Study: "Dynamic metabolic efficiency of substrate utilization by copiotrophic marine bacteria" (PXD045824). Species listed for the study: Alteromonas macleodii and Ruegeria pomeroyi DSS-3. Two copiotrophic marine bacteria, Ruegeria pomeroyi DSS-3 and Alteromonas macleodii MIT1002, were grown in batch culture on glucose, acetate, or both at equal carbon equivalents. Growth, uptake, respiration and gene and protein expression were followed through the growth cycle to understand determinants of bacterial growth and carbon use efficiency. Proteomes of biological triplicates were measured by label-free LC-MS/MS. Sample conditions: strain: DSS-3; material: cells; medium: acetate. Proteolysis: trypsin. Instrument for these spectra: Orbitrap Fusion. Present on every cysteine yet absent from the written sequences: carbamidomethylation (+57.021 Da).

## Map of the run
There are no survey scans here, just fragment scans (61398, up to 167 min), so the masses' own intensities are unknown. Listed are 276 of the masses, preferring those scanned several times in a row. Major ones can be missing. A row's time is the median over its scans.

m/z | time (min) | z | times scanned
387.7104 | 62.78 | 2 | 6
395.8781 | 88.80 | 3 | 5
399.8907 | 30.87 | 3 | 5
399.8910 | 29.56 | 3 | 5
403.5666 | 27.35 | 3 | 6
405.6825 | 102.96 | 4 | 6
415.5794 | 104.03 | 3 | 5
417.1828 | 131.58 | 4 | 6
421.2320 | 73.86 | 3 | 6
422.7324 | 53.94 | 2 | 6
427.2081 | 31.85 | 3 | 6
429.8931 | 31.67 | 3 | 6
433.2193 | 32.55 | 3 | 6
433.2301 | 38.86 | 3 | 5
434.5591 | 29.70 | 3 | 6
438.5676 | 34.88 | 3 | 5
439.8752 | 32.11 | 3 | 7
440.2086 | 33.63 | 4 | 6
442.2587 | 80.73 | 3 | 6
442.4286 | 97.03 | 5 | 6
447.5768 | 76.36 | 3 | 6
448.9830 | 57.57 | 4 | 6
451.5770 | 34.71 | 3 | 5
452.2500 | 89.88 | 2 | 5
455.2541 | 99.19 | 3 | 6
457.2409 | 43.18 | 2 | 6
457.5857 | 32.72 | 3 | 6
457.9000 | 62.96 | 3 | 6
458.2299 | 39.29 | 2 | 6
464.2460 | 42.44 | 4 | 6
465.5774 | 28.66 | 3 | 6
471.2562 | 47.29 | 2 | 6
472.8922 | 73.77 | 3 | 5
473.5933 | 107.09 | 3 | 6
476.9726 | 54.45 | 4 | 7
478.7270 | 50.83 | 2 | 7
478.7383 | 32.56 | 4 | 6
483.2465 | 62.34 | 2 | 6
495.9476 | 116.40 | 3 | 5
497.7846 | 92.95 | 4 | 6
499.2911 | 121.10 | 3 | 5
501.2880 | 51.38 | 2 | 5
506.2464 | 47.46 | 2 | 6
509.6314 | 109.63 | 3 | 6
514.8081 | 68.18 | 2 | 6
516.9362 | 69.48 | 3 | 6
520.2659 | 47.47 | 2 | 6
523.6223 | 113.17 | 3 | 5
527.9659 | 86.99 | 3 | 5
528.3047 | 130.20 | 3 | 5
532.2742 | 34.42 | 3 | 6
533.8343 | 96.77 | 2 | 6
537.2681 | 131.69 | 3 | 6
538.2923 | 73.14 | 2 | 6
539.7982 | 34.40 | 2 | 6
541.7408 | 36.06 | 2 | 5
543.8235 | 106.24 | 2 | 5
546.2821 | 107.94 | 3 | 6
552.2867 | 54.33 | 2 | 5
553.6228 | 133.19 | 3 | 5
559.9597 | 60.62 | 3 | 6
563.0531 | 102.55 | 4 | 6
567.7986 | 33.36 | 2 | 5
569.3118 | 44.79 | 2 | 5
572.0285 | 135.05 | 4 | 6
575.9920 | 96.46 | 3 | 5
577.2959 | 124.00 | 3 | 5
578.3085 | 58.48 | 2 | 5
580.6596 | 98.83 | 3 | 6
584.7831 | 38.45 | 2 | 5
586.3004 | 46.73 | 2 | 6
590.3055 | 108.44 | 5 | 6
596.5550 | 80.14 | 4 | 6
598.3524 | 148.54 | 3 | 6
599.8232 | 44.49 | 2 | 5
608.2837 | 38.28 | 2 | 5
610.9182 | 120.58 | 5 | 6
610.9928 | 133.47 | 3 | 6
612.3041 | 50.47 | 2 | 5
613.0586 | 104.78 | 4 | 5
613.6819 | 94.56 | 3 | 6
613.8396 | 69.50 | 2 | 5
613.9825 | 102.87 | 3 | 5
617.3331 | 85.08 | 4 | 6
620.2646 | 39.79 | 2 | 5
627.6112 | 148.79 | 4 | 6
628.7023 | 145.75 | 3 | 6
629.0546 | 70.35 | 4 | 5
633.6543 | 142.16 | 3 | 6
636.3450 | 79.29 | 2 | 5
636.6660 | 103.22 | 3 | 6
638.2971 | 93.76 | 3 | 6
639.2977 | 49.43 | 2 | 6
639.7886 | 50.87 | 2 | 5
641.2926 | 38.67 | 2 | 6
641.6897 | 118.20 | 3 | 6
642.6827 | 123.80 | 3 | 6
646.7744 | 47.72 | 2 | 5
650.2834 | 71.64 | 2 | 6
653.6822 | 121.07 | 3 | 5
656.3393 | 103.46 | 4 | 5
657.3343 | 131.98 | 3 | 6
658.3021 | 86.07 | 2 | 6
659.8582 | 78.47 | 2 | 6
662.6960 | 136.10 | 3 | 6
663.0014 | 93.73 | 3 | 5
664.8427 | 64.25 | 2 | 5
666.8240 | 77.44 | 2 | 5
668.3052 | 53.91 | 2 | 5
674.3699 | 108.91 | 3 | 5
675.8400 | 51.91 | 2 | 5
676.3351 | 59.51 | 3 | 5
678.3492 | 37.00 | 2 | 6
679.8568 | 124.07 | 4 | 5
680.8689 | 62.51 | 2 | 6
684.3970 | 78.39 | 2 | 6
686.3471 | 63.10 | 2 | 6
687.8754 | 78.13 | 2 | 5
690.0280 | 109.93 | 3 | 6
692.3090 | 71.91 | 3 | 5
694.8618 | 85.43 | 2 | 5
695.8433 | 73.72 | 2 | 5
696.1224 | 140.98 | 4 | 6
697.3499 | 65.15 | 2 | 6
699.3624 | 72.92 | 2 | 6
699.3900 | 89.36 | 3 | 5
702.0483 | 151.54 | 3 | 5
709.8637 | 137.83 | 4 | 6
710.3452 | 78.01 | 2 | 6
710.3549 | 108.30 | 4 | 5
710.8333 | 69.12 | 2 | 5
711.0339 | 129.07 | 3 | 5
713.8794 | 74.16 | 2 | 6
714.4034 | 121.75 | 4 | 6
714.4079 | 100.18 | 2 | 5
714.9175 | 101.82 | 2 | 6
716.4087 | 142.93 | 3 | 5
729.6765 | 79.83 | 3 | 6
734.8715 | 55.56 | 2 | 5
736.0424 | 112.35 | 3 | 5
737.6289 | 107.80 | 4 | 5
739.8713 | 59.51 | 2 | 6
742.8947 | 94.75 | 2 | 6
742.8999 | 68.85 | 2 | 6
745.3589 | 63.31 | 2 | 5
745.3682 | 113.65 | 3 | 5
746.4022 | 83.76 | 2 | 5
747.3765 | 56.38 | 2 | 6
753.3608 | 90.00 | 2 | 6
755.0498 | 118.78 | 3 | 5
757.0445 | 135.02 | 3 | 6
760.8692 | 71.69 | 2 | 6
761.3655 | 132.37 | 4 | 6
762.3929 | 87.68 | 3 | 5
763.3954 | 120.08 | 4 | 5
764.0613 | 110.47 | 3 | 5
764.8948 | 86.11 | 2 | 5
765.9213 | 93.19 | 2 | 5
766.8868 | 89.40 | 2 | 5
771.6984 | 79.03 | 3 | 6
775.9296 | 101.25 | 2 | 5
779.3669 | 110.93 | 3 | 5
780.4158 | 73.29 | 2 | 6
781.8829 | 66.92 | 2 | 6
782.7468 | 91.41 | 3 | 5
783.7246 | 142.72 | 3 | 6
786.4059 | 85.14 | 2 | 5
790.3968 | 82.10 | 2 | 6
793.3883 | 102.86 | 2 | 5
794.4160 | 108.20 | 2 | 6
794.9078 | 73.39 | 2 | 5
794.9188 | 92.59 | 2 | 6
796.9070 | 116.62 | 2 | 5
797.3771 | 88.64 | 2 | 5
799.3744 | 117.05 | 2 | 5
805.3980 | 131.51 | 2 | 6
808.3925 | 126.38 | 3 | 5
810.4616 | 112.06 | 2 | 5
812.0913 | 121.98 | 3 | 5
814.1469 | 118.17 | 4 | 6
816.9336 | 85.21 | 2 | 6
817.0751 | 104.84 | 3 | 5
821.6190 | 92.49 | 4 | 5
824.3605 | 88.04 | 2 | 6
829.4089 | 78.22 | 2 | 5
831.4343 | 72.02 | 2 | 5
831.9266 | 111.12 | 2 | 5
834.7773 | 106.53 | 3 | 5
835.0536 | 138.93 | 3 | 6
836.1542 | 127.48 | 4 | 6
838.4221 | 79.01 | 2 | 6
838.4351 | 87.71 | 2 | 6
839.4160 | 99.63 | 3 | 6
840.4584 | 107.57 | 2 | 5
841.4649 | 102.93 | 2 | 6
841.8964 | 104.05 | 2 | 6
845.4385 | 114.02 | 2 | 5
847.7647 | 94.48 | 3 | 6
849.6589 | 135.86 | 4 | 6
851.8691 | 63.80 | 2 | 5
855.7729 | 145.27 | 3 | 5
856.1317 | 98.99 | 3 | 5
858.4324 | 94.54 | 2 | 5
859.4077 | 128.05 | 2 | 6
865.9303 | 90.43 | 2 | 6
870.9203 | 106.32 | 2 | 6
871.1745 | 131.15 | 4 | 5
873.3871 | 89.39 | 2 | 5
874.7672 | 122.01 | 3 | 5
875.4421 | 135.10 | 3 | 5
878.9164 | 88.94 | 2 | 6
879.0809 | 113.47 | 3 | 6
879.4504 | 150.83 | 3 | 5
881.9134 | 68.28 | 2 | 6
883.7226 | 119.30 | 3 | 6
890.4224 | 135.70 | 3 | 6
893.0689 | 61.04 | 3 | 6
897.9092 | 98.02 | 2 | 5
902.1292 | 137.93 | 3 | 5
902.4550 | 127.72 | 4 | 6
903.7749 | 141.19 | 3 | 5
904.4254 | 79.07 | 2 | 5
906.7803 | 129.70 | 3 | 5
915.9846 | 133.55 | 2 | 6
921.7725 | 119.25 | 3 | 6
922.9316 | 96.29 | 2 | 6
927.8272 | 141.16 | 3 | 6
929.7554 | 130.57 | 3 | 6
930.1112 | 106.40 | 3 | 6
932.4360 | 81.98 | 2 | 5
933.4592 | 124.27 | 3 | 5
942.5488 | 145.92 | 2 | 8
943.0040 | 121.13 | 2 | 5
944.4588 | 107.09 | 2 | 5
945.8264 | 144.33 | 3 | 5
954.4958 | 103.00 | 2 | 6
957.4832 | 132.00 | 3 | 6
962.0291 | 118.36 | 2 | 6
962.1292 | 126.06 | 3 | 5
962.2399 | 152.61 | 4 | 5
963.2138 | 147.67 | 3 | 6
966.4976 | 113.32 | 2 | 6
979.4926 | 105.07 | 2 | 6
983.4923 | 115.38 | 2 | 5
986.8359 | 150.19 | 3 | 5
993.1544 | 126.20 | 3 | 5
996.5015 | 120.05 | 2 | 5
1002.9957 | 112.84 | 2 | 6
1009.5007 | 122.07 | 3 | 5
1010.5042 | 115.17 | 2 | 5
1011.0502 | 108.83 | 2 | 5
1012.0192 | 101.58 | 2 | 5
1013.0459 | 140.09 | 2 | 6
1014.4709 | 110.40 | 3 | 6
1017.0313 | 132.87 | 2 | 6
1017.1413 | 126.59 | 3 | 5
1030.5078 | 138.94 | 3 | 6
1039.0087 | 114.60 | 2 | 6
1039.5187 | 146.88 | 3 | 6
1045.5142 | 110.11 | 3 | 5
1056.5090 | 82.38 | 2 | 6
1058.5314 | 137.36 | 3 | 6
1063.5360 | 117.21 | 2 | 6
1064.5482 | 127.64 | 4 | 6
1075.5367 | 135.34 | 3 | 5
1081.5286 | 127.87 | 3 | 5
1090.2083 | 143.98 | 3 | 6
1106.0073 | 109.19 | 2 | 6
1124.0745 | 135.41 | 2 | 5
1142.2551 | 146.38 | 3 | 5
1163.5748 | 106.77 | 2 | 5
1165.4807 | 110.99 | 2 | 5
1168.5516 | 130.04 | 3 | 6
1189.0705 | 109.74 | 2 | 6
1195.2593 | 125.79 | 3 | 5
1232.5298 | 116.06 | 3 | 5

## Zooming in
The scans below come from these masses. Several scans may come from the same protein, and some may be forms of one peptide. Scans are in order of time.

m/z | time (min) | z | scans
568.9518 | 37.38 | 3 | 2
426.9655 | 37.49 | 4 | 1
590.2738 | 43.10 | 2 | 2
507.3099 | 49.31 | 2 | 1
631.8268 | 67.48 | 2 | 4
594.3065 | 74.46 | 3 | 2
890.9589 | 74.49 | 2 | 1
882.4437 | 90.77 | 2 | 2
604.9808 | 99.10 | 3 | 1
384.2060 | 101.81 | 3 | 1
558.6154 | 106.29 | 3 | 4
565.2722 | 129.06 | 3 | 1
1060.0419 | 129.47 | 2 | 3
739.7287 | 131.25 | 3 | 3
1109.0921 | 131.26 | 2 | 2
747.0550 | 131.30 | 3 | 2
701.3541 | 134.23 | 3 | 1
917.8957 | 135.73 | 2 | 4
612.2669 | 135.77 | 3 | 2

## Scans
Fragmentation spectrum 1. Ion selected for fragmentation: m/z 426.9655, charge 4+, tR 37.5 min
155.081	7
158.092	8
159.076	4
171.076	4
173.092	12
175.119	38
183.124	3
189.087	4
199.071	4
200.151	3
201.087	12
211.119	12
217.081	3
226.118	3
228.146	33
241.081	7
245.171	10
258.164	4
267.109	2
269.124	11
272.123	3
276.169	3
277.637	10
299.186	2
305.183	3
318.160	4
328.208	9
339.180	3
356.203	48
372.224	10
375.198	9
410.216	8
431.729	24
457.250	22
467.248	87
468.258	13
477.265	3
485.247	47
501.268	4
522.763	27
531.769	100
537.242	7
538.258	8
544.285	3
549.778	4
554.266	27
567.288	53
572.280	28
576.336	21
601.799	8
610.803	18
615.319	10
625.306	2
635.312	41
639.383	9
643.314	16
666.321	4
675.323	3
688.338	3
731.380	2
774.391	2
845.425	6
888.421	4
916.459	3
Peptide matches:
1. RAQESAEAARPYAER (0.99)
Peaks accounted for:
* 175.119 = y1 +R
* 375.198 = y3 +AE
* 538.258 = y4 +Y
* 635.312 = y5 +P
* 318.160 = y5^2
* 431.729 = y7^2 +AR
* 467.248 = y8^2 +A
* 531.769 = y9^2 +E
* 567.288 = y10^2 +A
* 610.803 = y11^2 +S
* 675.323 = y12^2 +E
* 228.146 = b2 +RA
* 356.203 = b3 +Q
* 485.247 = b4 +E
* 572.280 = b5 +S
* 643.314 = b6 +A
* 158.092 = y1-NH3
* 774.391 = y6-NH3
* 845.425 = y7-NH3
* 916.459 = y8-NH3
* 522.763 = y9-H2O^2
* 601.799 = y11-H2O^2
* 666.321 = y12-H2O^2
* 211.119 = b2-NH3
* 339.180 = b3-NH3
* 554.266 = b5-H2O
* 277.637 = b5-H2O^2
* 625.306 = b6-H2O
* 200.151 = a2
* 328.208 = a3
* 457.250 = a4
* 544.285 = a5
* 615.319 = a6
* 159.076 = internal SA
* 173.092 = internal AE-CO
* 189.087 = internal ES-CO
* 199.071 = internal ES-H2O
* 201.087 = internal AE
* 217.081 = internal ES
* 272.123 = internal AEA

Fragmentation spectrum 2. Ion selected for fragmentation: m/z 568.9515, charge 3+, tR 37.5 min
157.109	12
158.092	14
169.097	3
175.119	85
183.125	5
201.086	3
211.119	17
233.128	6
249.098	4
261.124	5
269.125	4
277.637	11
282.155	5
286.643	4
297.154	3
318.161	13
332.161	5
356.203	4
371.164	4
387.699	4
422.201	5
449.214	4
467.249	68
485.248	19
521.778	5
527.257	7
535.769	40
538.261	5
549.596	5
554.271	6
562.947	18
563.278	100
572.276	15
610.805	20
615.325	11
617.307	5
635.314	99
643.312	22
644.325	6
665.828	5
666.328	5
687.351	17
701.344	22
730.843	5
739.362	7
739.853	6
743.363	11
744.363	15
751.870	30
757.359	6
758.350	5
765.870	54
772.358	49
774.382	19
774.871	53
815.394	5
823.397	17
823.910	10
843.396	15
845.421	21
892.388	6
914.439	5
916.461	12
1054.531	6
The same neutral mass as scan 1, in a different charge state and at about the same time. The peaks in common include that scan's b5, b6, y1, y4, y5, y5^2, y8^2 and y11^2.
Peptide matches:
1. RAQESAEAARPYAER (0.99)
Peaks accounted for:
* 175.119 = y1 +R
* 538.261 = y4 +YAE
* 635.314 = y5 +P
* 318.161 = y5^2
* 467.249 = y8^2 +AAR
* 610.805 = y11^2 +SAE
* 739.362 = y13^2 +QE
* 774.871 = y14^2 +A
* 356.203 = b3 +RAQ
* 485.248 = b4 +E
* 572.276 = b5 +S
* 286.643 = b5^2
* 643.312 = b6 +A
* 772.358 = b7 +E
* 843.396 = b8 +A
* 422.201 = b8^2
* 914.439 = b9 +A
* 535.769 = b10^2 +R
* 665.828 = b12^2 +PY
* 701.344 = b13^2 +A
* 765.870 = b14^2 +E
* 157.109 = y1-H2O
* 158.092 = y1-NH3
* 261.124 = y4-NH3^2
* 617.307 = y5-H2O
* 774.382 = y6-NH3
* 387.699 = y6-NH3^2
* 845.421 = y7-NH3
* 916.461 = y8-NH3
* 666.328 = y12-H2O^2
* 730.843 = y13-NH3^2
* 211.119 = b2-NH3
* 554.271 = b5-H2O
* 277.637 = b5-H2O^2
* 527.257 = b10-NH3^2
* 757.359 = b14-NH3^2
* 615.325 = a6
* 744.363 = a7
* 815.394 = a8
* 562.947 = p-H2O^3
* 563.278 = p-NH3^3
* 201.086 = internal AE
* 332.161 = internal PYA

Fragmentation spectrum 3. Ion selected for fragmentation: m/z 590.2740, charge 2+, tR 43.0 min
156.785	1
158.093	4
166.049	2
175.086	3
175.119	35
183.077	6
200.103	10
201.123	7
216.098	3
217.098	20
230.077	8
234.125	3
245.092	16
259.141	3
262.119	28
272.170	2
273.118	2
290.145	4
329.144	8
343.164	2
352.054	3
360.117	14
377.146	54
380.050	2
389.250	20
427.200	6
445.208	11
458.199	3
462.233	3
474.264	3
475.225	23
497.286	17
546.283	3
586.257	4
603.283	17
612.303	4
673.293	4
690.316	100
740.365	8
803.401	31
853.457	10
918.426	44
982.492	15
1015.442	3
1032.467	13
Peptide matches:
1. FNDISQGQDR (0.99)
Peaks accounted for:
* 175.119 = y1 +R
* 290.145 = y2 +D
* 475.225 = y4 +GQ
* 603.283 = y5 +Q
* 690.316 = y6 +S
* 803.401 = y7 +I
* 918.426 = y8 +D
* 1032.467 = y9 +N
* 262.119 = b2 +FN
* 377.146 = b3 +D
* 158.093 = y1-NH3
* 273.118 = y2-NH3
* 458.199 = y4-NH3
* 586.257 = y5-NH3
* 673.293 = y6-NH3
* 1015.442 = y9-NH3
* 245.092 = b2-NH3
* 360.117 = b3-NH3
* 234.125 = a2
* 201.123 = internal IS
* 216.098 = internal SQ
* 230.077 = internal ND
* 343.164 = internal NDI

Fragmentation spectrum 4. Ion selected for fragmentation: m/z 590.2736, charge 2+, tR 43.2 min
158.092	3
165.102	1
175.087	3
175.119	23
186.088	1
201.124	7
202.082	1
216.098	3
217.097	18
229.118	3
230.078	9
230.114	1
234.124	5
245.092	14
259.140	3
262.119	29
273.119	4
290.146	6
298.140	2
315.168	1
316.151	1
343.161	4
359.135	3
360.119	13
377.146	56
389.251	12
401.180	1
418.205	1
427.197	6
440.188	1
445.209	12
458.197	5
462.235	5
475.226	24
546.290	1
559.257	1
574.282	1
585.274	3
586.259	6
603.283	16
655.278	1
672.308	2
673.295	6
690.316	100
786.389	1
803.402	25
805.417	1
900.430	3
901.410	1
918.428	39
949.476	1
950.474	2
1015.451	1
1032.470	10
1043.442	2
The same precursor as scan 3 and at about the same time. Recurring here: that scan's y1, y2, y4, y5, y6, y7, y8 and y9.
Peptide matches:
1. FNDISQGQDR (0.99)
Peaks accounted for:
* 175.119 = y1 +R
* 290.146 = y2 +D
* 418.205 = y3 +Q
* 475.226 = y4 +G
* 603.283 = y5 +Q
* 690.316 = y6 +S
* 803.402 = y7 +I
* 918.428 = y8 +D
* 1032.470 = y9 +N
* 262.119 = b2 +FN
* 377.146 = b3 +D
* 158.092 = y1-NH3
* 273.119 = y2-NH3
* 401.180 = y3-NH3
* 458.197 = y4-NH3
* 585.274 = y5-H2O
* 586.259 = y5-NH3
* 672.308 = y6-H2O
* 673.295 = y6-NH3
* 901.410 = y8-NH3
* 1015.451 = y9-NH3
* 245.092 = b2-NH3
* 359.135 = b3-H2O
* 360.119 = b3-NH3
* 559.257 = b5-H2O
* 234.124 = a2
* 186.088 = internal QG
* 201.124 = internal IS
* 202.082 = internal ND-CO
* 216.098 = internal SQ
* 229.118 = internal DI
* 230.078 = internal ND
* 298.140 = internal DIS-H2O
* 316.151 = internal DIS
* 343.161 = internal NDI

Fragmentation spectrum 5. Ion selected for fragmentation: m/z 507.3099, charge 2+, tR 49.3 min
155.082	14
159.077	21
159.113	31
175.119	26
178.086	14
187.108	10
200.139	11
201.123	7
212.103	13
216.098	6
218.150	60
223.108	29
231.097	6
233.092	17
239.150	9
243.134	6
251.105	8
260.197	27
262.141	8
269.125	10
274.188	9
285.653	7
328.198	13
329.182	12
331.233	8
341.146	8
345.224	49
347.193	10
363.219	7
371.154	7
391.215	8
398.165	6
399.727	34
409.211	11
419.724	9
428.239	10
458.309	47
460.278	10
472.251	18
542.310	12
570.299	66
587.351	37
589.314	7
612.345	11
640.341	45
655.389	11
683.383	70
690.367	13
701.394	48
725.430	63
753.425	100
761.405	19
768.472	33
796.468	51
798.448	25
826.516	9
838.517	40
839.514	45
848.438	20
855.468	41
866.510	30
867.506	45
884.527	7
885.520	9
Peptide matches:
1. VRANELLAK (0.95)
Peaks accounted for:
* 218.150 = y2 +AK
* 331.233 = y3 +L
* 570.299 = b5
* 285.653 = b5^2
* 683.383 = b6 +L
* 796.468 = b7 +L
* 867.506 = b8 +A
* 200.139 = y2-H2O
* 201.123 = y2-NH3
* 239.150 = b2-NH3
* 655.389 = a6
* 768.472 = a7
* 839.514 = a8
Likely co-fragmented peptide: SVERPAIIK [z=2] - b2 187.108, y2 260.197, b4 472.251, b6 640.341, b7 753.425, y7 826.516, b8 866.510

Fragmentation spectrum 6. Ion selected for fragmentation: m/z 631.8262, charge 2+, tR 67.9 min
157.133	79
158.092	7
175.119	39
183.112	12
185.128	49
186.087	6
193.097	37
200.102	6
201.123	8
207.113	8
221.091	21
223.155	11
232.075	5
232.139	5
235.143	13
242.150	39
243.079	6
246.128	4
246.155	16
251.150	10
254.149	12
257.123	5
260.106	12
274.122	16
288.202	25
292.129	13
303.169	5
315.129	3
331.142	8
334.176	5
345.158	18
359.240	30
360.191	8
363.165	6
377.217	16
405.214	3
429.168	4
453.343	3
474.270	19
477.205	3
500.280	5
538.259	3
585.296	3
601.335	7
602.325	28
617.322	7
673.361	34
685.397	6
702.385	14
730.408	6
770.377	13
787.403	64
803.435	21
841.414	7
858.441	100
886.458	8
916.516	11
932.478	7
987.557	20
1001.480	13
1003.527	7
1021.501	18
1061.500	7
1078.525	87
Peptide matches:
1. ALGYANAQDIAR (0.99)
Peaks accounted for:
* 175.119 = y1 +R
* 246.155 = y2 +A
* 359.240 = y3 +I
* 474.270 = y4 +D
* 602.325 = y5 +Q
* 673.361 = y6 +A
* 787.403 = y7 +N
* 858.441 = y8 +A
* 1021.501 = y9 +Y
* 1078.525 = y10 +G
* 185.128 = b2 +AL
* 242.150 = b3 +G
* 405.214 = b4 +Y
* 158.092 = y1-NH3
* 585.296 = y5-NH3
* 770.377 = y7-NH3
* 841.414 = y8-NH3
* 1061.500 = y10-NH3
* 157.133 = a2
* 377.217 = a4
* 186.087 = internal AN
* 193.097 = internal GY-CO
* 200.102 = internal AQ
* 221.091 = internal GY
* 257.123 = internal ANA
* 292.129 = internal GYA
* 315.129 = internal AQD
* 334.176 = internal LGY
Likely co-fragmented peptide: LCALTTAQAVGR [z=2] - y2 232.139, b2 274.122, b3 345.158, y7 702.385, y8 803.435, y9 916.516, y10 987.557

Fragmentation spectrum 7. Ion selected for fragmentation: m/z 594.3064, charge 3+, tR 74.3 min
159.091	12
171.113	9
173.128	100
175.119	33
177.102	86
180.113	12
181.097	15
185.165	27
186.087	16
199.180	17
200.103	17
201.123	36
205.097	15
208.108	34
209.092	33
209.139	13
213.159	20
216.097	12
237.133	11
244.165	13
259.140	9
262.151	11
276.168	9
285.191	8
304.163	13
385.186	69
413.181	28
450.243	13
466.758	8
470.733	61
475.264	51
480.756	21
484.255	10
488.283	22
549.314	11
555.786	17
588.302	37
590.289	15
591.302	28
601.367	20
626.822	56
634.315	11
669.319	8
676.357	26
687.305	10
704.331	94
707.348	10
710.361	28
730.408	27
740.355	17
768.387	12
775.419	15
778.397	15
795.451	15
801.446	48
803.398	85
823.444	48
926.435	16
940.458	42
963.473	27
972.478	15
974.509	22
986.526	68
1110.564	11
Peptide matches:
1. QPGFVAAGLHVNDAQTR (0.99)
Peaks accounted for:
* 175.119 = y1 +R
* 276.168 = y2 +T
* 475.264 = y4 +AQ
* 590.289 = y5 +D
* 704.331 = y6 +N
* 803.398 = y7 +V
* 940.458 = y8 +H
* 470.733 = y8^2
* 1110.564 = y10 +GL
* 555.786 = y10^2
* 591.302 = y11^2 +A
* 626.822 = y12^2 +A
* 676.357 = y13^2 +V
* 778.397 = y15^2 +GF
* 259.140 = y2-NH3
* 687.305 = y6-NH3
* 208.108 = b2-H2O
* 209.092 = b2-NH3
* 413.181 = b4-NH3
* 710.361 = b8-H2O
* 823.444 = b9-H2O
* 480.756 = b10-H2O^2
* 588.302 = p-H2O^3
* 171.113 = internal VA
* 177.102 = internal GF-CO
* 200.103 = internal AQ
* 205.097 = internal GF
* 209.139 = internal HV-CO
* 237.133 = internal HV
Likely co-fragmented peptide: SIGQAEIALER [z=2] - b2 201.123, y2 304.163, y4 488.283, y5 601.367, y6 730.408, y7 801.446, y9 986.526

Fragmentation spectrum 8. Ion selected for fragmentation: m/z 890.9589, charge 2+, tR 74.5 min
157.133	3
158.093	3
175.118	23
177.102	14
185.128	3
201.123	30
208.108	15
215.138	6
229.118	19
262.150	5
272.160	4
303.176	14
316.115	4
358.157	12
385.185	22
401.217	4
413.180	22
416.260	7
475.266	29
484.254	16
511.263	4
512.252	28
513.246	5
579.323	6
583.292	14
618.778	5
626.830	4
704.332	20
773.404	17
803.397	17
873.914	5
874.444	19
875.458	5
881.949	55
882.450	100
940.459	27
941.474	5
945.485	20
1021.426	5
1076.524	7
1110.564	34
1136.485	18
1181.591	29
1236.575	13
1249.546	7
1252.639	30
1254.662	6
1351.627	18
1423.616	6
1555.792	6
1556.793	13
Same neutral mass as scan 7, at another charge and at about the same time. Shared peaks include that scan's y1, y4, y6, y7, y8, y10 and y12^2.
Peptide matches:
1. QPGFVAAGLHVNDAQTR (0.99)
Peaks accounted for:
* 175.118 = y1 +R
* 475.266 = y4 +AQT
* 704.332 = y6 +ND
* 803.397 = y7 +V
* 940.459 = y8 +H
* 1110.564 = y10 +GL
* 1181.591 = y11 +A
* 1252.639 = y12 +A
* 626.830 = y12^2
* 1555.792 = y15 +GFV
* 158.093 = y1-NH3
* 208.108 = b2-H2O
* 413.180 = b4-NH3
* 511.263 = b5-H2O
* 512.252 = b5-NH3
* 583.292 = b6-NH3
* 881.949 = p-H2O^2
* 882.450 = p-NH3^2
* 401.217 = internal PGFV
Likely co-fragmented peptide: DLEADCMATGHYIQR [z=2] - b2 229.118, y2 303.176, y3 416.260, y4 579.323, y6 773.404, y8 945.485, y9 1076.524

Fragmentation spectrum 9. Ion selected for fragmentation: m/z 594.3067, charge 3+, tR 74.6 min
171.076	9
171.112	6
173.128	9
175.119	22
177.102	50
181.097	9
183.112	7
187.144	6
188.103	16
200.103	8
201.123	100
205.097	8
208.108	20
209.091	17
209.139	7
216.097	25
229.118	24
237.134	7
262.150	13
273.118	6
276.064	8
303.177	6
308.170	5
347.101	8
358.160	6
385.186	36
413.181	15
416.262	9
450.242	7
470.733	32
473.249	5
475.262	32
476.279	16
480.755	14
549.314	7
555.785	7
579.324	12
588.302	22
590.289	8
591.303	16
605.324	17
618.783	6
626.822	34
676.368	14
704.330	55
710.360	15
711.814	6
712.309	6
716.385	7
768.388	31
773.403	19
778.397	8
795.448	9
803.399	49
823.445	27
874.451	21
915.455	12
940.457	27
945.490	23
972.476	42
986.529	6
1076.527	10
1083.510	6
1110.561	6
Same precursor as scan 7 and at about the same time. Shared peaks include that scan's y7, y8, y8^2, y10, y10^2, y11^2, y12^2 and y15^2.
Peptide matches:
1. QPGFVAAGLHVNDAQTR (0.99)
Peaks accounted for:
* 175.119 = y1 +R
* 475.262 = y4 +AQT
* 590.289 = y5 +D
* 704.330 = y6 +N
* 803.399 = y7 +V
* 940.457 = y8 +H
* 470.733 = y8^2
* 1110.561 = y10 +GL
* 555.785 = y10^2
* 591.303 = y11^2 +A
* 626.822 = y12^2 +A
* 778.397 = y15^2 +GFV
* 208.108 = b2-H2O
* 209.091 = b2-NH3
* 413.181 = b4-NH3
* 710.360 = b8-H2O
* 823.445 = b9-H2O
* 480.755 = b10-H2O^2
* 588.302 = p-H2O^3
* 171.112 = internal VA
* 177.102 = internal GF-CO
* 200.103 = internal AQ
* 205.097 = internal GF
* 209.139 = internal HV-CO
* 237.134 = internal HV
* 308.170 = internal GLH

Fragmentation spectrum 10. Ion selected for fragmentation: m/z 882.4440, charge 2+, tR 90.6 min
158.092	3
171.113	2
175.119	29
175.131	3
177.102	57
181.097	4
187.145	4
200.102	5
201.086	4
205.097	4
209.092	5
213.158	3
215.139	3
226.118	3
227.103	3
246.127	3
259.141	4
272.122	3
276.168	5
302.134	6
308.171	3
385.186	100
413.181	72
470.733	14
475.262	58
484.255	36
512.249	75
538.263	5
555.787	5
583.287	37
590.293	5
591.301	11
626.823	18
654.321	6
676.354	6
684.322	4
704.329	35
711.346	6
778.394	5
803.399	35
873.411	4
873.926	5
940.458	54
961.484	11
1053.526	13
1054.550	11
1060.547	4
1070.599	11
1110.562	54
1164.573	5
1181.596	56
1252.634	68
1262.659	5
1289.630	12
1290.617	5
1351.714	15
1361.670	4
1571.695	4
Compared with scan 7, the neutral mass is about 17.02 Da lighter. Recurring here: scan 7's y8, y8^2, y10, y10^2, y11^2, y12^2, y13^2 and y15^2.
Peptide matches:
1. (-17.03)-QPGFVAAGLHVNDAQTR (0.99)
Peaks accounted for:
* 175.119 = y1 +R
* 276.168 = y2 +T
* 475.262 = y4 +AQ
* 590.293 = y5 +D
* 704.329 = y6 +N
* 803.399 = y7 +V
* 940.458 = y8 +H
* 470.733 = y8^2
* 1053.526 = y9 +L
* 1110.562 = y10 +G
* 555.787 = y10^2
* 1181.596 = y11 +A
* 591.301 = y11^2
* 1252.634 = y12 +A
* 626.823 = y12^2
* 1351.714 = y13 +V
* 676.354 = y13^2
* 778.394 = y15^2 +GF
* 209.092 = b2 +(-17.03)-QP
* 413.181 = b4 +GF
* 512.249 = b5 +V
* 583.287 = b6 +A
* 654.321 = b7 +A
* 711.346 = b8 +G
* 961.484 = b10 +LH
* 1060.547 = b11 +V
* 1289.630 = b13 +ND
* 158.092 = y1-NH3
* 259.141 = y2-NH3
* 1164.573 = y11-NH3
* 181.097 = a2
* 385.186 = a4
* 484.255 = a5
* 873.926 = p-NH3^2
* 171.113 = internal VA
* 177.102 = internal GF-CO
* 200.102 = internal AQ
* 205.097 = internal GF
* 308.171 = internal GLH

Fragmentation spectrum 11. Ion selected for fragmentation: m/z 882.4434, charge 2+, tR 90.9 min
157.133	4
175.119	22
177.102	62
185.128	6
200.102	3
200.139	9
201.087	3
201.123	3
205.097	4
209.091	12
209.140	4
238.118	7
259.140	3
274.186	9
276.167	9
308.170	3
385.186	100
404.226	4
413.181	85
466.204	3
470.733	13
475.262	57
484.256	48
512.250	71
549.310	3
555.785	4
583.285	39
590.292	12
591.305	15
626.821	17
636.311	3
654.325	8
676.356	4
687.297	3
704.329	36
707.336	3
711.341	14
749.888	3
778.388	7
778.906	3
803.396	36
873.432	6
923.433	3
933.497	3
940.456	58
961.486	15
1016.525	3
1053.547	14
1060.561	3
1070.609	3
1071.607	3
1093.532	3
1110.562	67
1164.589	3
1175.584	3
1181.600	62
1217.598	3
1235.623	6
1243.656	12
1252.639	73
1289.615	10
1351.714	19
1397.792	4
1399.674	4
The same precursor as scan 10 and at about the same time. The peaks in common include scan 10's y10, y10^2, y11, y11^2, y12, y12^2, y13 and y13^2.
Peptide matches:
1. (-17.03)-QPGFVAAGLHVNDAQTR (0.99)
Peaks accounted for:
* 175.119 = y1 +R
* 276.167 = y2 +T
* 404.226 = y3 +Q
* 475.262 = y4 +A
* 590.292 = y5 +D
* 704.329 = y6 +N
* 803.396 = y7 +V
* 940.456 = y8 +H
* 470.733 = y8^2
* 1053.547 = y9 +L
* 1110.562 = y10 +G
* 555.785 = y10^2
* 1181.600 = y11 +A
* 591.305 = y11^2
* 1252.639 = y12 +A
* 626.821 = y12^2
* 1351.714 = y13 +V
* 676.356 = y13^2
* 749.888 = y14^2 +F
* 209.091 = b2 +(-17.03)-QP
* 413.181 = b4 +GF
* 512.250 = b5 +V
* 583.285 = b6 +A
* 654.325 = b7 +A
* 711.341 = b8 +G
* 961.486 = b10 +LH
* 1060.561 = b11 +V
* 1289.615 = b13 +ND
* 259.140 = y2-NH3
* 687.297 = y6-NH3
* 923.433 = y8-NH3
* 1093.532 = y10-NH3
* 1235.623 = y12-NH3
* 636.311 = b7-H2O
* 238.118 = a3
* 385.186 = a4
* 484.256 = a5
* 933.497 = a10
* 873.432 = p-H2O^2
* 177.102 = internal GF-CO
* 200.102 = internal AQ
* 205.097 = internal GF
* 308.170 = internal GLH
* 466.204 = internal HVND

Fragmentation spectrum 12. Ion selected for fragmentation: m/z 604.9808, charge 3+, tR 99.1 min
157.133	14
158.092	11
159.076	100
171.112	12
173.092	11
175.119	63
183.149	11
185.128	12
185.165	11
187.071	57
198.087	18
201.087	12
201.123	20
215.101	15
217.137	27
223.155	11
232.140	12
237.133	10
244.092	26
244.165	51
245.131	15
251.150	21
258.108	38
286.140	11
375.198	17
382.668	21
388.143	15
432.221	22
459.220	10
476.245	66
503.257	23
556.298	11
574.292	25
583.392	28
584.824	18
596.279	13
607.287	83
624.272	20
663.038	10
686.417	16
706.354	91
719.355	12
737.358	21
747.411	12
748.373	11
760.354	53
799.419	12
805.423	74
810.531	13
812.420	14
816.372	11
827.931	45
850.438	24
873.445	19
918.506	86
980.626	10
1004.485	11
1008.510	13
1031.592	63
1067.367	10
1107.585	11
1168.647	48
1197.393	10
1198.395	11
Peptide matches:
1. GTGSDQVHLLVVMTAER (0.99)
Peaks accounted for:
* 175.119 = y1 +R
* 375.198 = y3 +AE
* 476.245 = y4 +T
* 607.287 = y5 +M
* 706.354 = y6 +V
* 805.423 = y7 +V
* 918.506 = y8 +L
* 1031.592 = y9 +L
* 1168.647 = y10 +H
* 584.824 = y10^2
* 799.419 = y14^2
* 827.931 = y15^2 +G
* 159.076 = b2 +GT
* 1008.510 = b10
* 1107.585 = b11 +V
* 158.092 = y1-NH3
* 459.220 = y4-NH3
* 198.087 = b3-H2O
* 382.668 = b8-H2O^2
* 173.092 = internal TA
* 201.087 = internal AE
* 223.155 = internal HL-CO
* 237.133 = internal VH
* 244.092 = internal DQ
* 251.150 = internal HL
* 388.143 = internal GSDQ

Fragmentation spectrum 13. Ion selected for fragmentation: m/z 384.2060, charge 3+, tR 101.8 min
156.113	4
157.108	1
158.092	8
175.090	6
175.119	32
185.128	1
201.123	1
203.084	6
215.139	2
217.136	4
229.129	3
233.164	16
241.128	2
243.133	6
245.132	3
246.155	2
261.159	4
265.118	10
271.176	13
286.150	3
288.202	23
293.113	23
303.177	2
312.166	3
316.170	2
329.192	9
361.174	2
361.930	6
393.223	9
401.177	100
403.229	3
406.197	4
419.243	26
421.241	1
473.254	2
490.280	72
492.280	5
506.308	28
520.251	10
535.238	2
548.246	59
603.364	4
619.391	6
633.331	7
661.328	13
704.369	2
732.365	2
Peptide matches:
1. REDFLAMLR (0.99)
Peaks accounted for:
* 175.119 = y1 +R
* 288.202 = y2 +L
* 419.243 = y3 +M
* 490.280 = y4 +A
* 603.364 = y5 +L
* 286.150 = b2 +RE
* 401.177 = b3 +D
* 548.246 = b4 +F
* 661.328 = b5 +L
* 732.365 = b6 +A
* 157.108 = y1-H2O
* 158.092 = y1-NH3
* 271.176 = y2-NH3
* 473.254 = y4-NH3
* 520.251 = a4
* 633.331 = a5
* 704.369 = a6
* 175.090 = internal AM-CO
* 185.128 = internal LA
* 203.084 = internal AM
* 217.136 = internal ML-CO
* 233.164 = internal FL-CO
* 245.132 = internal ML
* 261.159 = internal FL
* 316.170 = internal LAM

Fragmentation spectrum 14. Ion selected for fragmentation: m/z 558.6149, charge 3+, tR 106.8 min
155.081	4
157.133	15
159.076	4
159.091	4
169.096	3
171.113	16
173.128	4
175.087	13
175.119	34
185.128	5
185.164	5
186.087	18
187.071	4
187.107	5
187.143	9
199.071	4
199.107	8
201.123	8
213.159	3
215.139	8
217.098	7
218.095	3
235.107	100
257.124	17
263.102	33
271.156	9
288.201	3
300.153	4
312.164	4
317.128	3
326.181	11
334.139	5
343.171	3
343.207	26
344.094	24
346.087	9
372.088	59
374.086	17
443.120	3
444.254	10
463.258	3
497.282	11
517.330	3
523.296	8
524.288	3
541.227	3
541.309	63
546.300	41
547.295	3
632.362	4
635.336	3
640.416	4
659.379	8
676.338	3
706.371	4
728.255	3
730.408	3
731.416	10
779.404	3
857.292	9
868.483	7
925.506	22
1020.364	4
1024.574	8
Peptide matches:
1. DFAANMVGHVDLSGIK (0.99)
Peaks accounted for:
* 517.330 = y5
* 632.362 = y6 +D
* 731.416 = y7 +V
* 868.483 = y8 +H
* 925.506 = y9 +G
* 463.258 = y9^2
* 1024.574 = y10 +V
* 635.336 = y12^2 +NM
* 706.371 = y14^2 +AA
* 263.102 = b2 +DF
* 334.139 = b3 +A
* 235.107 = a2
* 257.124 = internal AAN
* 317.128 = internal ANM

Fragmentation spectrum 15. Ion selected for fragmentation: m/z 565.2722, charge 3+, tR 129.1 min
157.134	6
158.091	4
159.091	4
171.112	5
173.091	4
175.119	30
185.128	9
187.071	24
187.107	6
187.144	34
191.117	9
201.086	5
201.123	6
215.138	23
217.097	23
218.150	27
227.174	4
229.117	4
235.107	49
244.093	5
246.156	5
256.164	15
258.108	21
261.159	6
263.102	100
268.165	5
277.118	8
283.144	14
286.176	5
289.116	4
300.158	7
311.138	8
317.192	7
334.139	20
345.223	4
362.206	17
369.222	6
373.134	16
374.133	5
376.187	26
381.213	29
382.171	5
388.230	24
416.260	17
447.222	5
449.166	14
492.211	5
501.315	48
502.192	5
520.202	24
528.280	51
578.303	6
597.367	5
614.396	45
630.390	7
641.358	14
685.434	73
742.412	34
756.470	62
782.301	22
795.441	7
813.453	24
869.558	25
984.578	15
Peptide matches:
1. FDAGEFDVATIFYAK (0.99)
Peaks accounted for:
* 218.150 = y2 +AK
* 381.213 = y3 +Y
* 528.280 = y4 +F
* 641.358 = y5 +I
* 742.412 = y6 +T
* 813.453 = y7 +A
* 263.102 = b2 +FD
* 334.139 = b3 +A
* 520.202 = b5 +GE
* 782.301 = b7 +FD
* 201.123 = y2-NH3
* 795.441 = y7-H2O
* 502.192 = b5-H2O
* 235.107 = a2
* 492.211 = a5
* 244.093 = internal DAG
* 258.108 = internal AGE
* 268.165 = internal ATI-H2O
* 286.176 = internal ATI
* 362.206 = internal TIF
* 373.134 = internal DAGE
* 449.166 = internal GEFD

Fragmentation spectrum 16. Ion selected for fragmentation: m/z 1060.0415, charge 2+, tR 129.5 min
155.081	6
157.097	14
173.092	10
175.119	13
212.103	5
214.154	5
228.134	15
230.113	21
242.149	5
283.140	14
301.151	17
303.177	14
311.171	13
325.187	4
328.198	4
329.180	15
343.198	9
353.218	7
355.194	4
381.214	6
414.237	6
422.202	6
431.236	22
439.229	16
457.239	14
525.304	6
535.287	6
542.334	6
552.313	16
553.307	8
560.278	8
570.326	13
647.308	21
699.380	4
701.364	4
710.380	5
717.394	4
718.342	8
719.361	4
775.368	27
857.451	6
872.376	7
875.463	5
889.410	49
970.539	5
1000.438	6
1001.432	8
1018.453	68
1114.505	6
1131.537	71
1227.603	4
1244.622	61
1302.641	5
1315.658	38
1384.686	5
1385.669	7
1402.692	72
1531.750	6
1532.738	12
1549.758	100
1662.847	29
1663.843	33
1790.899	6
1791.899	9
Peptide matches:
1. GVATQIFSALLENGASEQGAR (0.99)
Peaks accounted for:
* 175.119 = y1 +R
* 303.177 = y3 +GA
* 431.236 = y4 +Q
* 560.278 = y5 +E
* 647.308 = y6 +S
* 718.342 = y7 +A
* 775.368 = y8 +G
* 889.410 = y9 +N
* 1018.453 = y10 +E
* 1131.537 = y11 +L
* 1244.622 = y12 +L
* 1315.658 = y13 +A
* 1402.692 = y14 +S
* 1549.758 = y15 +F
* 1662.847 = y16 +I
* 1790.899 = y17 +Q
* 157.097 = b2 +GV
* 228.134 = b3 +A
* 329.180 = b4 +T
* 457.239 = b5 +Q
* 570.326 = b6 +I
* 717.394 = b7 +F
* 875.463 = b9 +SA
* 1000.438 = y10-H2O
* 1001.432 = y10-NH3
* 1114.505 = y11-NH3
* 1227.603 = y12-NH3
* 1385.669 = y14-NH3
* 1531.750 = y15-H2O
* 1532.738 = y15-NH3
* 311.171 = b4-H2O
* 439.229 = b5-H2O
* 552.313 = b6-H2O
* 699.380 = b7-H2O
* 857.451 = b9-H2O
* 970.539 = b10-H2O
* 155.081 = internal AT-H2O
* 173.092 = internal AT
* 212.103 = internal TQ-H2O
* 214.154 = internal QI-CO
* 230.113 = internal TQ
* 242.149 = internal QI
* 283.140 = internal ATQ-H2O
* 301.151 = internal ATQ
* 325.187 = internal TQI-H2O
* 343.198 = internal TQI
* 414.237 = internal ATQI
* 1663.843 = y16 isotope
* 1791.899 = y17 isotope

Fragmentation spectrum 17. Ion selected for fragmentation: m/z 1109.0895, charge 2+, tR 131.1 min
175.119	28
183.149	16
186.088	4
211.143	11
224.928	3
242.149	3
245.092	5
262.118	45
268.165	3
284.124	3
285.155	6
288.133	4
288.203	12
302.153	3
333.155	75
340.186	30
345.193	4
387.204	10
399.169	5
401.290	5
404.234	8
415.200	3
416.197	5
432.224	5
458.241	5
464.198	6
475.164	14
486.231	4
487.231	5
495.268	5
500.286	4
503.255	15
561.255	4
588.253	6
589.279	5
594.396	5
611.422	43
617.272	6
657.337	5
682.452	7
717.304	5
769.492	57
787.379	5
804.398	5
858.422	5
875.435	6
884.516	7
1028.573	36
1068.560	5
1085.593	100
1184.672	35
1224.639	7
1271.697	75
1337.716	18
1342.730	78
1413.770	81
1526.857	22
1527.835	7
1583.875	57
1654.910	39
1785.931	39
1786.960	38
Peptide matches:
1. FNAVMAGLAASVGGSDSAPLLLR (0.99)
Peaks accounted for:
* 175.119 = y1 +R
* 288.203 = y2 +L
* 401.290 = y3 +L
* 611.422 = y5 +PL
* 769.492 = y7 +SA
* 884.516 = y8 +D
* 1028.573 = y10 +GS
* 1085.593 = y11 +G
* 1184.672 = y12 +V
* 1271.697 = y13 +S
* 1342.730 = y14 +A
* 1413.770 = y15 +A
* 1526.857 = y16 +L
* 1583.875 = y17 +G
* 1654.910 = y18 +A
* 262.118 = b2 +FN
* 333.155 = b3 +A
* 432.224 = b4 +V
* 875.435 = b9
* 594.396 = y5-NH3
* 1068.560 = y11-NH3
* 245.092 = b2-NH3
* 415.200 = b4-NH3
* 617.272 = b6-NH3
* 787.379 = b8-NH3
* 858.422 = b9-NH3
* 183.149 = internal PL-CO
* 186.088 = internal NA
* 211.143 = internal PL
* 242.149 = internal AGL
* 285.155 = internal NAV
* 302.153 = internal AVM
* 416.197 = internal NAVM

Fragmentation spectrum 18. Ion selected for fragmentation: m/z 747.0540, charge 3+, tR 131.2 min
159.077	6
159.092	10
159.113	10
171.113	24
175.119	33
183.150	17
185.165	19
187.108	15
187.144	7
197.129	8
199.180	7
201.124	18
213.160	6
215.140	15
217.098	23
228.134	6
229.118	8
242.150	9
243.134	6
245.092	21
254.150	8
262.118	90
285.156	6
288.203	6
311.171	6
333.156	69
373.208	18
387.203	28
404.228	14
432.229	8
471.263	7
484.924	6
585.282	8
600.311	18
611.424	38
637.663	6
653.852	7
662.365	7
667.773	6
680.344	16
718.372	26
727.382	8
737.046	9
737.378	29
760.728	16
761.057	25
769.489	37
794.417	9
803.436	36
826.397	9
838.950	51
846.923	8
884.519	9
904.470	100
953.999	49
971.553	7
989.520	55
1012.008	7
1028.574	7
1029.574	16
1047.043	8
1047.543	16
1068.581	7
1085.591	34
Peptide matches: unidentified

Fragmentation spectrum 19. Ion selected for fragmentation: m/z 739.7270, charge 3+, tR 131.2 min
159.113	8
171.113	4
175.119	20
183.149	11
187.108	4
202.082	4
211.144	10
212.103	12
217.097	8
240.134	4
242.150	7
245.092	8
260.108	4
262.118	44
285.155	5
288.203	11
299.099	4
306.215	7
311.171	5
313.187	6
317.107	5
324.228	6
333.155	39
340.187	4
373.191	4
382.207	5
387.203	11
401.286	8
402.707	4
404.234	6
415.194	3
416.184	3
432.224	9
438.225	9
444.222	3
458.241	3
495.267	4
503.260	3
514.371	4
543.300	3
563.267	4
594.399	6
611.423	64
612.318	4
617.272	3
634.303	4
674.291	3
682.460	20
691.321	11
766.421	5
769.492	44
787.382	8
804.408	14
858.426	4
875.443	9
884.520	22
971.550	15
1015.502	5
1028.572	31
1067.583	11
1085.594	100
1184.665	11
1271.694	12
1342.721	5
Same neutral mass as scan 17, at another charge and at about the same time. Shared peaks include scan 17's y5, y7, y8, y10, y11, y12, y13 and y14.
Peptide matches:
1. FNAVMAGLAASVGGSDSAPLLLR (0.99)
Peaks accounted for:
* 175.119 = y1 +R
* 288.203 = y2 +L
* 401.286 = y3 +L
* 514.371 = y4 +L
* 611.423 = y5 +P
* 306.215 = y5^2
* 682.460 = y6 +A
* 769.492 = y7 +S
* 884.520 = y8 +D
* 971.550 = y9 +S
* 1028.572 = y10 +G
* 1085.594 = y11 +G
* 543.300 = y11^2
* 1184.665 = y12 +V
* 1271.694 = y13 +S
* 1342.721 = y14 +A
* 262.118 = b2 +FN
* 333.155 = b3 +A
* 432.224 = b4 +V
* 563.267 = b5 +M
* 634.303 = b6 +A
* 691.321 = b7 +G
* 804.408 = b8 +L
* 875.443 = b9 +A
* 594.399 = y5-NH3
* 1067.583 = y11-H2O
* 245.092 = b2-NH3
* 415.194 = b4-NH3
* 617.272 = b6-NH3
* 674.291 = b7-NH3
* 787.382 = b8-NH3
* 1015.502 = b11-H2O
* 159.113 = internal SV-CO
* 171.113 = internal AV
* 183.149 = internal PL-CO
* 187.108 = internal SV
* 202.082 = internal GGS
* 211.144 = internal PL
* 242.150 = internal AGL
* 260.108 = internal MAG
* 285.155 = internal NAV
* 313.187 = internal AGLA
* 317.107 = internal GGSD
* 324.228 = internal PLL
* 373.191 = internal AVMA

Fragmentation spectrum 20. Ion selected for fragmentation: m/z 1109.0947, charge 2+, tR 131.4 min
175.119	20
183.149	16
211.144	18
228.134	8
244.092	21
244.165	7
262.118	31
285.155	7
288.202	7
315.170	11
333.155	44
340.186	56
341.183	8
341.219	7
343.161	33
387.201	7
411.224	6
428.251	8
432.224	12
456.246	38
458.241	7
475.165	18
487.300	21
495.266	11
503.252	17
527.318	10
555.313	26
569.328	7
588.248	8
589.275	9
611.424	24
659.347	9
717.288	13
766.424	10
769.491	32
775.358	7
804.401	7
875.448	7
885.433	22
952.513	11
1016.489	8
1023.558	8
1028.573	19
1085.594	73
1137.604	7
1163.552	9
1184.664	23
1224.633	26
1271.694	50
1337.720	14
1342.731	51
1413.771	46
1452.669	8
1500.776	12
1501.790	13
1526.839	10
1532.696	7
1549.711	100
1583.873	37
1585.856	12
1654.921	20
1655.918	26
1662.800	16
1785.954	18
The same precursor as scan 17 and at about the same time. Recurring here: scan 17's y10, y11, y12, y13, y14, y15, y17 and y18.
Peptide matches:
1. FNAVMAGLAASVGGSDSAPLLLR (0.90)
Peaks accounted for:
* 175.119 = y1 +R
* 288.202 = y2 +L
* 611.424 = y5 +PLL
* 769.491 = y7 +SA
* 1028.573 = y10 +GSD
* 1085.594 = y11 +G
* 1184.664 = y12 +V
* 1271.694 = y13 +S
* 1342.731 = y14 +A
* 1413.771 = y15 +A
* 1583.873 = y17 +GL
* 1654.921 = y18 +A
* 1785.954 = y19 +M
* 262.118 = b2 +FN
* 333.155 = b3 +A
* 432.224 = b4 +V
* 804.401 = b8
* 875.448 = b9 +A
* 1016.489 = b11-NH3
* 183.149 = internal PL-CO
* 211.144 = internal PL
* 285.155 = internal NAV
* 1655.918 = y18 isotope
Likely co-fragmented peptide: DAGVLVLPGTMFMPEGDLAGAR [z=2] - b3 244.092, b4 343.161, b5 456.246, y5 487.300, b6 555.313, y7 659.347, y11 1163.552, y14 1452.669, y15 1549.711, y16 1662.800

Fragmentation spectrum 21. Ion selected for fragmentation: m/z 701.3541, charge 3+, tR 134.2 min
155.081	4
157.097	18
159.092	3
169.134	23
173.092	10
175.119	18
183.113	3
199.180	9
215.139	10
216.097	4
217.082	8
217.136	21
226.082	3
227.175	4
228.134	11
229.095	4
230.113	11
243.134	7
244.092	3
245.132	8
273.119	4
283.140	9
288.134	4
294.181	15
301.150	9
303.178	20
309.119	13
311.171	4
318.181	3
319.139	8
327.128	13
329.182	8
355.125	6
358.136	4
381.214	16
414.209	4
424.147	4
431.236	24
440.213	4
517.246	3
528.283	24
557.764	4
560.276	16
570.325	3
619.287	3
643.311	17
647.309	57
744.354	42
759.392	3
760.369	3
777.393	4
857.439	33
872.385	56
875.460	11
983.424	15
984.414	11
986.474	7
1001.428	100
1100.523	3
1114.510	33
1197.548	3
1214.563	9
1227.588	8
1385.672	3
Compared with scan 16, this peptide measures about 17.03 Da lighter. The peaks in common include scan 16's b4, b6, b9, y1, y3, y4, y5 and y6. Shifted by that mass: scan 16's y9 to 872.385, y10 to 1001.428, y11 to 1114.510, y12 to 1227.588, y14 to 1385.672.
Peptide matches:
1. GVATQIFSALLEN(-17.03)GASEQGAR (0.70)
Peaks accounted for:
* 175.119 = y1 +R
* 303.178 = y3 +GA
* 431.236 = y4 +Q
* 560.276 = y5 +E
* 647.309 = y6 +S
* 872.385 = y9 +N(-17.03)GA
* 1001.428 = y10 +E
* 1114.510 = y11 +L
* 557.764 = y11^2
* 1227.588 = y12 +L
* 1385.672 = y14 +SA
* 157.097 = b2 +GV
* 228.134 = b3 +A
* 329.182 = b4 +T
* 570.325 = b6 +QI
* 875.460 = b9 +FSA
* 414.209 = y4-NH3
* 983.424 = y10-H2O
* 311.171 = b4-H2O
* 440.213 = b5-NH3
* 155.081 = internal AT-H2O
* 173.092 = internal AT
* 199.180 = internal LL-CO
* 215.139 = internal LE-CO
* 216.097 = internal GAS
* 217.082 = internal SE
* 226.082 = internal N(-17.03)GA
* 227.175 = internal LL
* 230.113 = internal TQ
* 243.134 = internal LE
* 283.140 = internal ATQ-H2O
* 301.150 = internal ATQ
* 355.125 = internal EN(-17.03)GA

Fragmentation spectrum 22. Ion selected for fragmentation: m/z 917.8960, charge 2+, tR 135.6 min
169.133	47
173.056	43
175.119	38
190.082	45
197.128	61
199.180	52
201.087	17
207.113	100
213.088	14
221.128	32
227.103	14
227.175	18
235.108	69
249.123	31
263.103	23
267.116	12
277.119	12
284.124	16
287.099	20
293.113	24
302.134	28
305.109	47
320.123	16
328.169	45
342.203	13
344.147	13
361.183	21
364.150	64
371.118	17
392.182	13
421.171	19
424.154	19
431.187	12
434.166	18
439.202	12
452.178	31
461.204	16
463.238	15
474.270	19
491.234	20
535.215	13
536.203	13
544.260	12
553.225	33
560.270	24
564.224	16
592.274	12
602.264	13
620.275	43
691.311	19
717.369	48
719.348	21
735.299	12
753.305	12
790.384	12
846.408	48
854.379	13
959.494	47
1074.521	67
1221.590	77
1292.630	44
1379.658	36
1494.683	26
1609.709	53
Peptide matches:
1. SFEPVMYEVAETFDGN (0.99)
Peaks accounted for:
* 190.082 = y2 +GN
* 305.109 = y3 +D
* 452.178 = y4 +F
* 553.225 = y5 +T
* 753.305 = y7 +AE
* 235.108 = b2 +SF
* 364.150 = b3 +E
* 461.204 = b4 +P
* 560.270 = b5 +V
* 691.311 = b6 +M
* 854.379 = b7 +Y
* 173.056 = y2-NH3
* 287.099 = y3-H2O
* 434.166 = y4-H2O
* 535.215 = y5-H2O
* 536.203 = y5-NH3
* 735.299 = y7-H2O
* 207.113 = a2
* 284.124 = internal AET-H2O
* 302.134 = internal AET
* 320.123 = internal FDG
* 328.169 = internal PVM
* 392.182 = internal YEV
* 421.171 = internal TFDG
* 424.154 = internal MYE
* 491.234 = internal PVMY
* 620.275 = internal PVMYE
* 719.348 = internal PVMYEV
Likely co-fragmented peptide: LLDDSAFDIEGWLADR [z=2] - y1 175.119, b2 227.175, b3 342.203, y3 361.183, y4 474.270, b5 544.260, y6 717.369, y7 846.408, y8 959.494, y9 1074.521, y10 1221.590, y11 1292.630, y12 1379.658, y13 1494.683, y14 1609.709

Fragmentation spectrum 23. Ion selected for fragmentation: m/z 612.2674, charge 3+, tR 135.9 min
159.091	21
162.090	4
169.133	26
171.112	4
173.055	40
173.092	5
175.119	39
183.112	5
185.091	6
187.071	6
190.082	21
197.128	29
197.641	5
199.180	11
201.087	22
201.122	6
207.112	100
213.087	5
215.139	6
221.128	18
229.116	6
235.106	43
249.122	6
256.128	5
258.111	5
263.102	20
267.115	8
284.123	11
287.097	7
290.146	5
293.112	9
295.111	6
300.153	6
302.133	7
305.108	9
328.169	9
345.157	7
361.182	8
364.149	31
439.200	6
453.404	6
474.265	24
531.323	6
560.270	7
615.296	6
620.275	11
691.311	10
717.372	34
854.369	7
Same neutral mass as scan 22, in a different charge state and at about the same time. Recurring here: that scan's b2, b3, b5, b6, b7, y2 and y3.
Peptide matches:
1. SFEPVMYEVAETFDGN (0.90)
Peaks accounted for:
* 190.082 = y2 +GN
* 305.108 = y3 +D
* 235.106 = b2 +SF
* 364.149 = b3 +E
* 560.270 = b5 +PV
* 691.311 = b6 +M
* 854.369 = b7 +Y
* 173.055 = y2-NH3
* 287.097 = y3-H2O
* 207.112 = a2
* 284.123 = internal AET-H2O
* 300.153 = internal EVA
* 302.133 = internal AET
* 328.169 = internal PVM
* 620.275 = internal PVMYE

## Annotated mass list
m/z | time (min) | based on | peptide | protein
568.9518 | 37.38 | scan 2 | RAQESAEAARPYAER | atpG
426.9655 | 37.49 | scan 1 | RAQESAEAARPYAER | atpG
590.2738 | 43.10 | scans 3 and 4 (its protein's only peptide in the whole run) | FNDISQGQDR | TRAP transporter small permease protein (Q5LM99) (rests on one peptide)
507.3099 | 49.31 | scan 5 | VRANELLAK | atpG
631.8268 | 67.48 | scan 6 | ALGYANAQDIAR | atpG
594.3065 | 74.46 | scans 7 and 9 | QPGFVAAGLHVNDAQTR | Antibiotic biosynthesis monooxygenase domain protein (Q5LW80)
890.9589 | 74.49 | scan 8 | QPGFVAAGLHVNDAQTR | Antibiotic biosynthesis monooxygenase domain protein (Q5LW80)
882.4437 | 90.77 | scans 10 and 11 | (-17.03)-QPGFVAAGLHVNDAQTR | Antibiotic biosynthesis monooxygenase domain protein (Q5LW80)
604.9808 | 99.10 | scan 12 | GTGSDQVHLLVVMTAER | atpG
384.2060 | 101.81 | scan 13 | REDFLAMLR | Antibiotic biosynthesis monooxygenase domain protein (Q5LW80)
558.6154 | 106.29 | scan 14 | DFAANMVGHVDLSGIK | atpG
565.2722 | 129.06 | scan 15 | FDAGEFDVATIFYAK | atpG
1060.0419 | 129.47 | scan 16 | GVATQIFSALLENGASEQGAR | atpG
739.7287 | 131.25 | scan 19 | FNAVMAGLAASVGGSDSAPLLLR | atpG
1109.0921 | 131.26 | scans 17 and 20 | FNAVMAGLAASVGGSDSAPLLLR | atpG
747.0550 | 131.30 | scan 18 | unknown | -
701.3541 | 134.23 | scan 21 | GVATQIFSALLEN(-17.03)GASEQGAR (uncertain) | atpG, if the peptide is right
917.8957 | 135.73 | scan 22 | SFEPVMYEVAETFDGN | Antibiotic biosynthesis monooxygenase domain protein (Q5LW80)
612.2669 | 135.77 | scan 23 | SFEPVMYEVAETFDGN | Antibiotic biosynthesis monooxygenase domain protein (Q5LW80)

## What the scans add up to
- Scans 1, 2, 5, 6, 12, 14, 15, 16, 17, 19 and 20: 8 peptides of ATP synthase gamma chain (atpG, Q5LNP0). These scans cover residues 34-88, 104-112, 132-159, 165-179 and 227-247 of its 291 residues. Scan 21 may belong here too.
- Scans 7, 8, 9, 10, 11, 13, 22 and 23: 3 peptides of Antibiotic biosynthesis monooxygenase domain protein (SPO0462, Q5LW80). These scans cover residues 42-58, 68-76 and 93-108 of its 108 residues.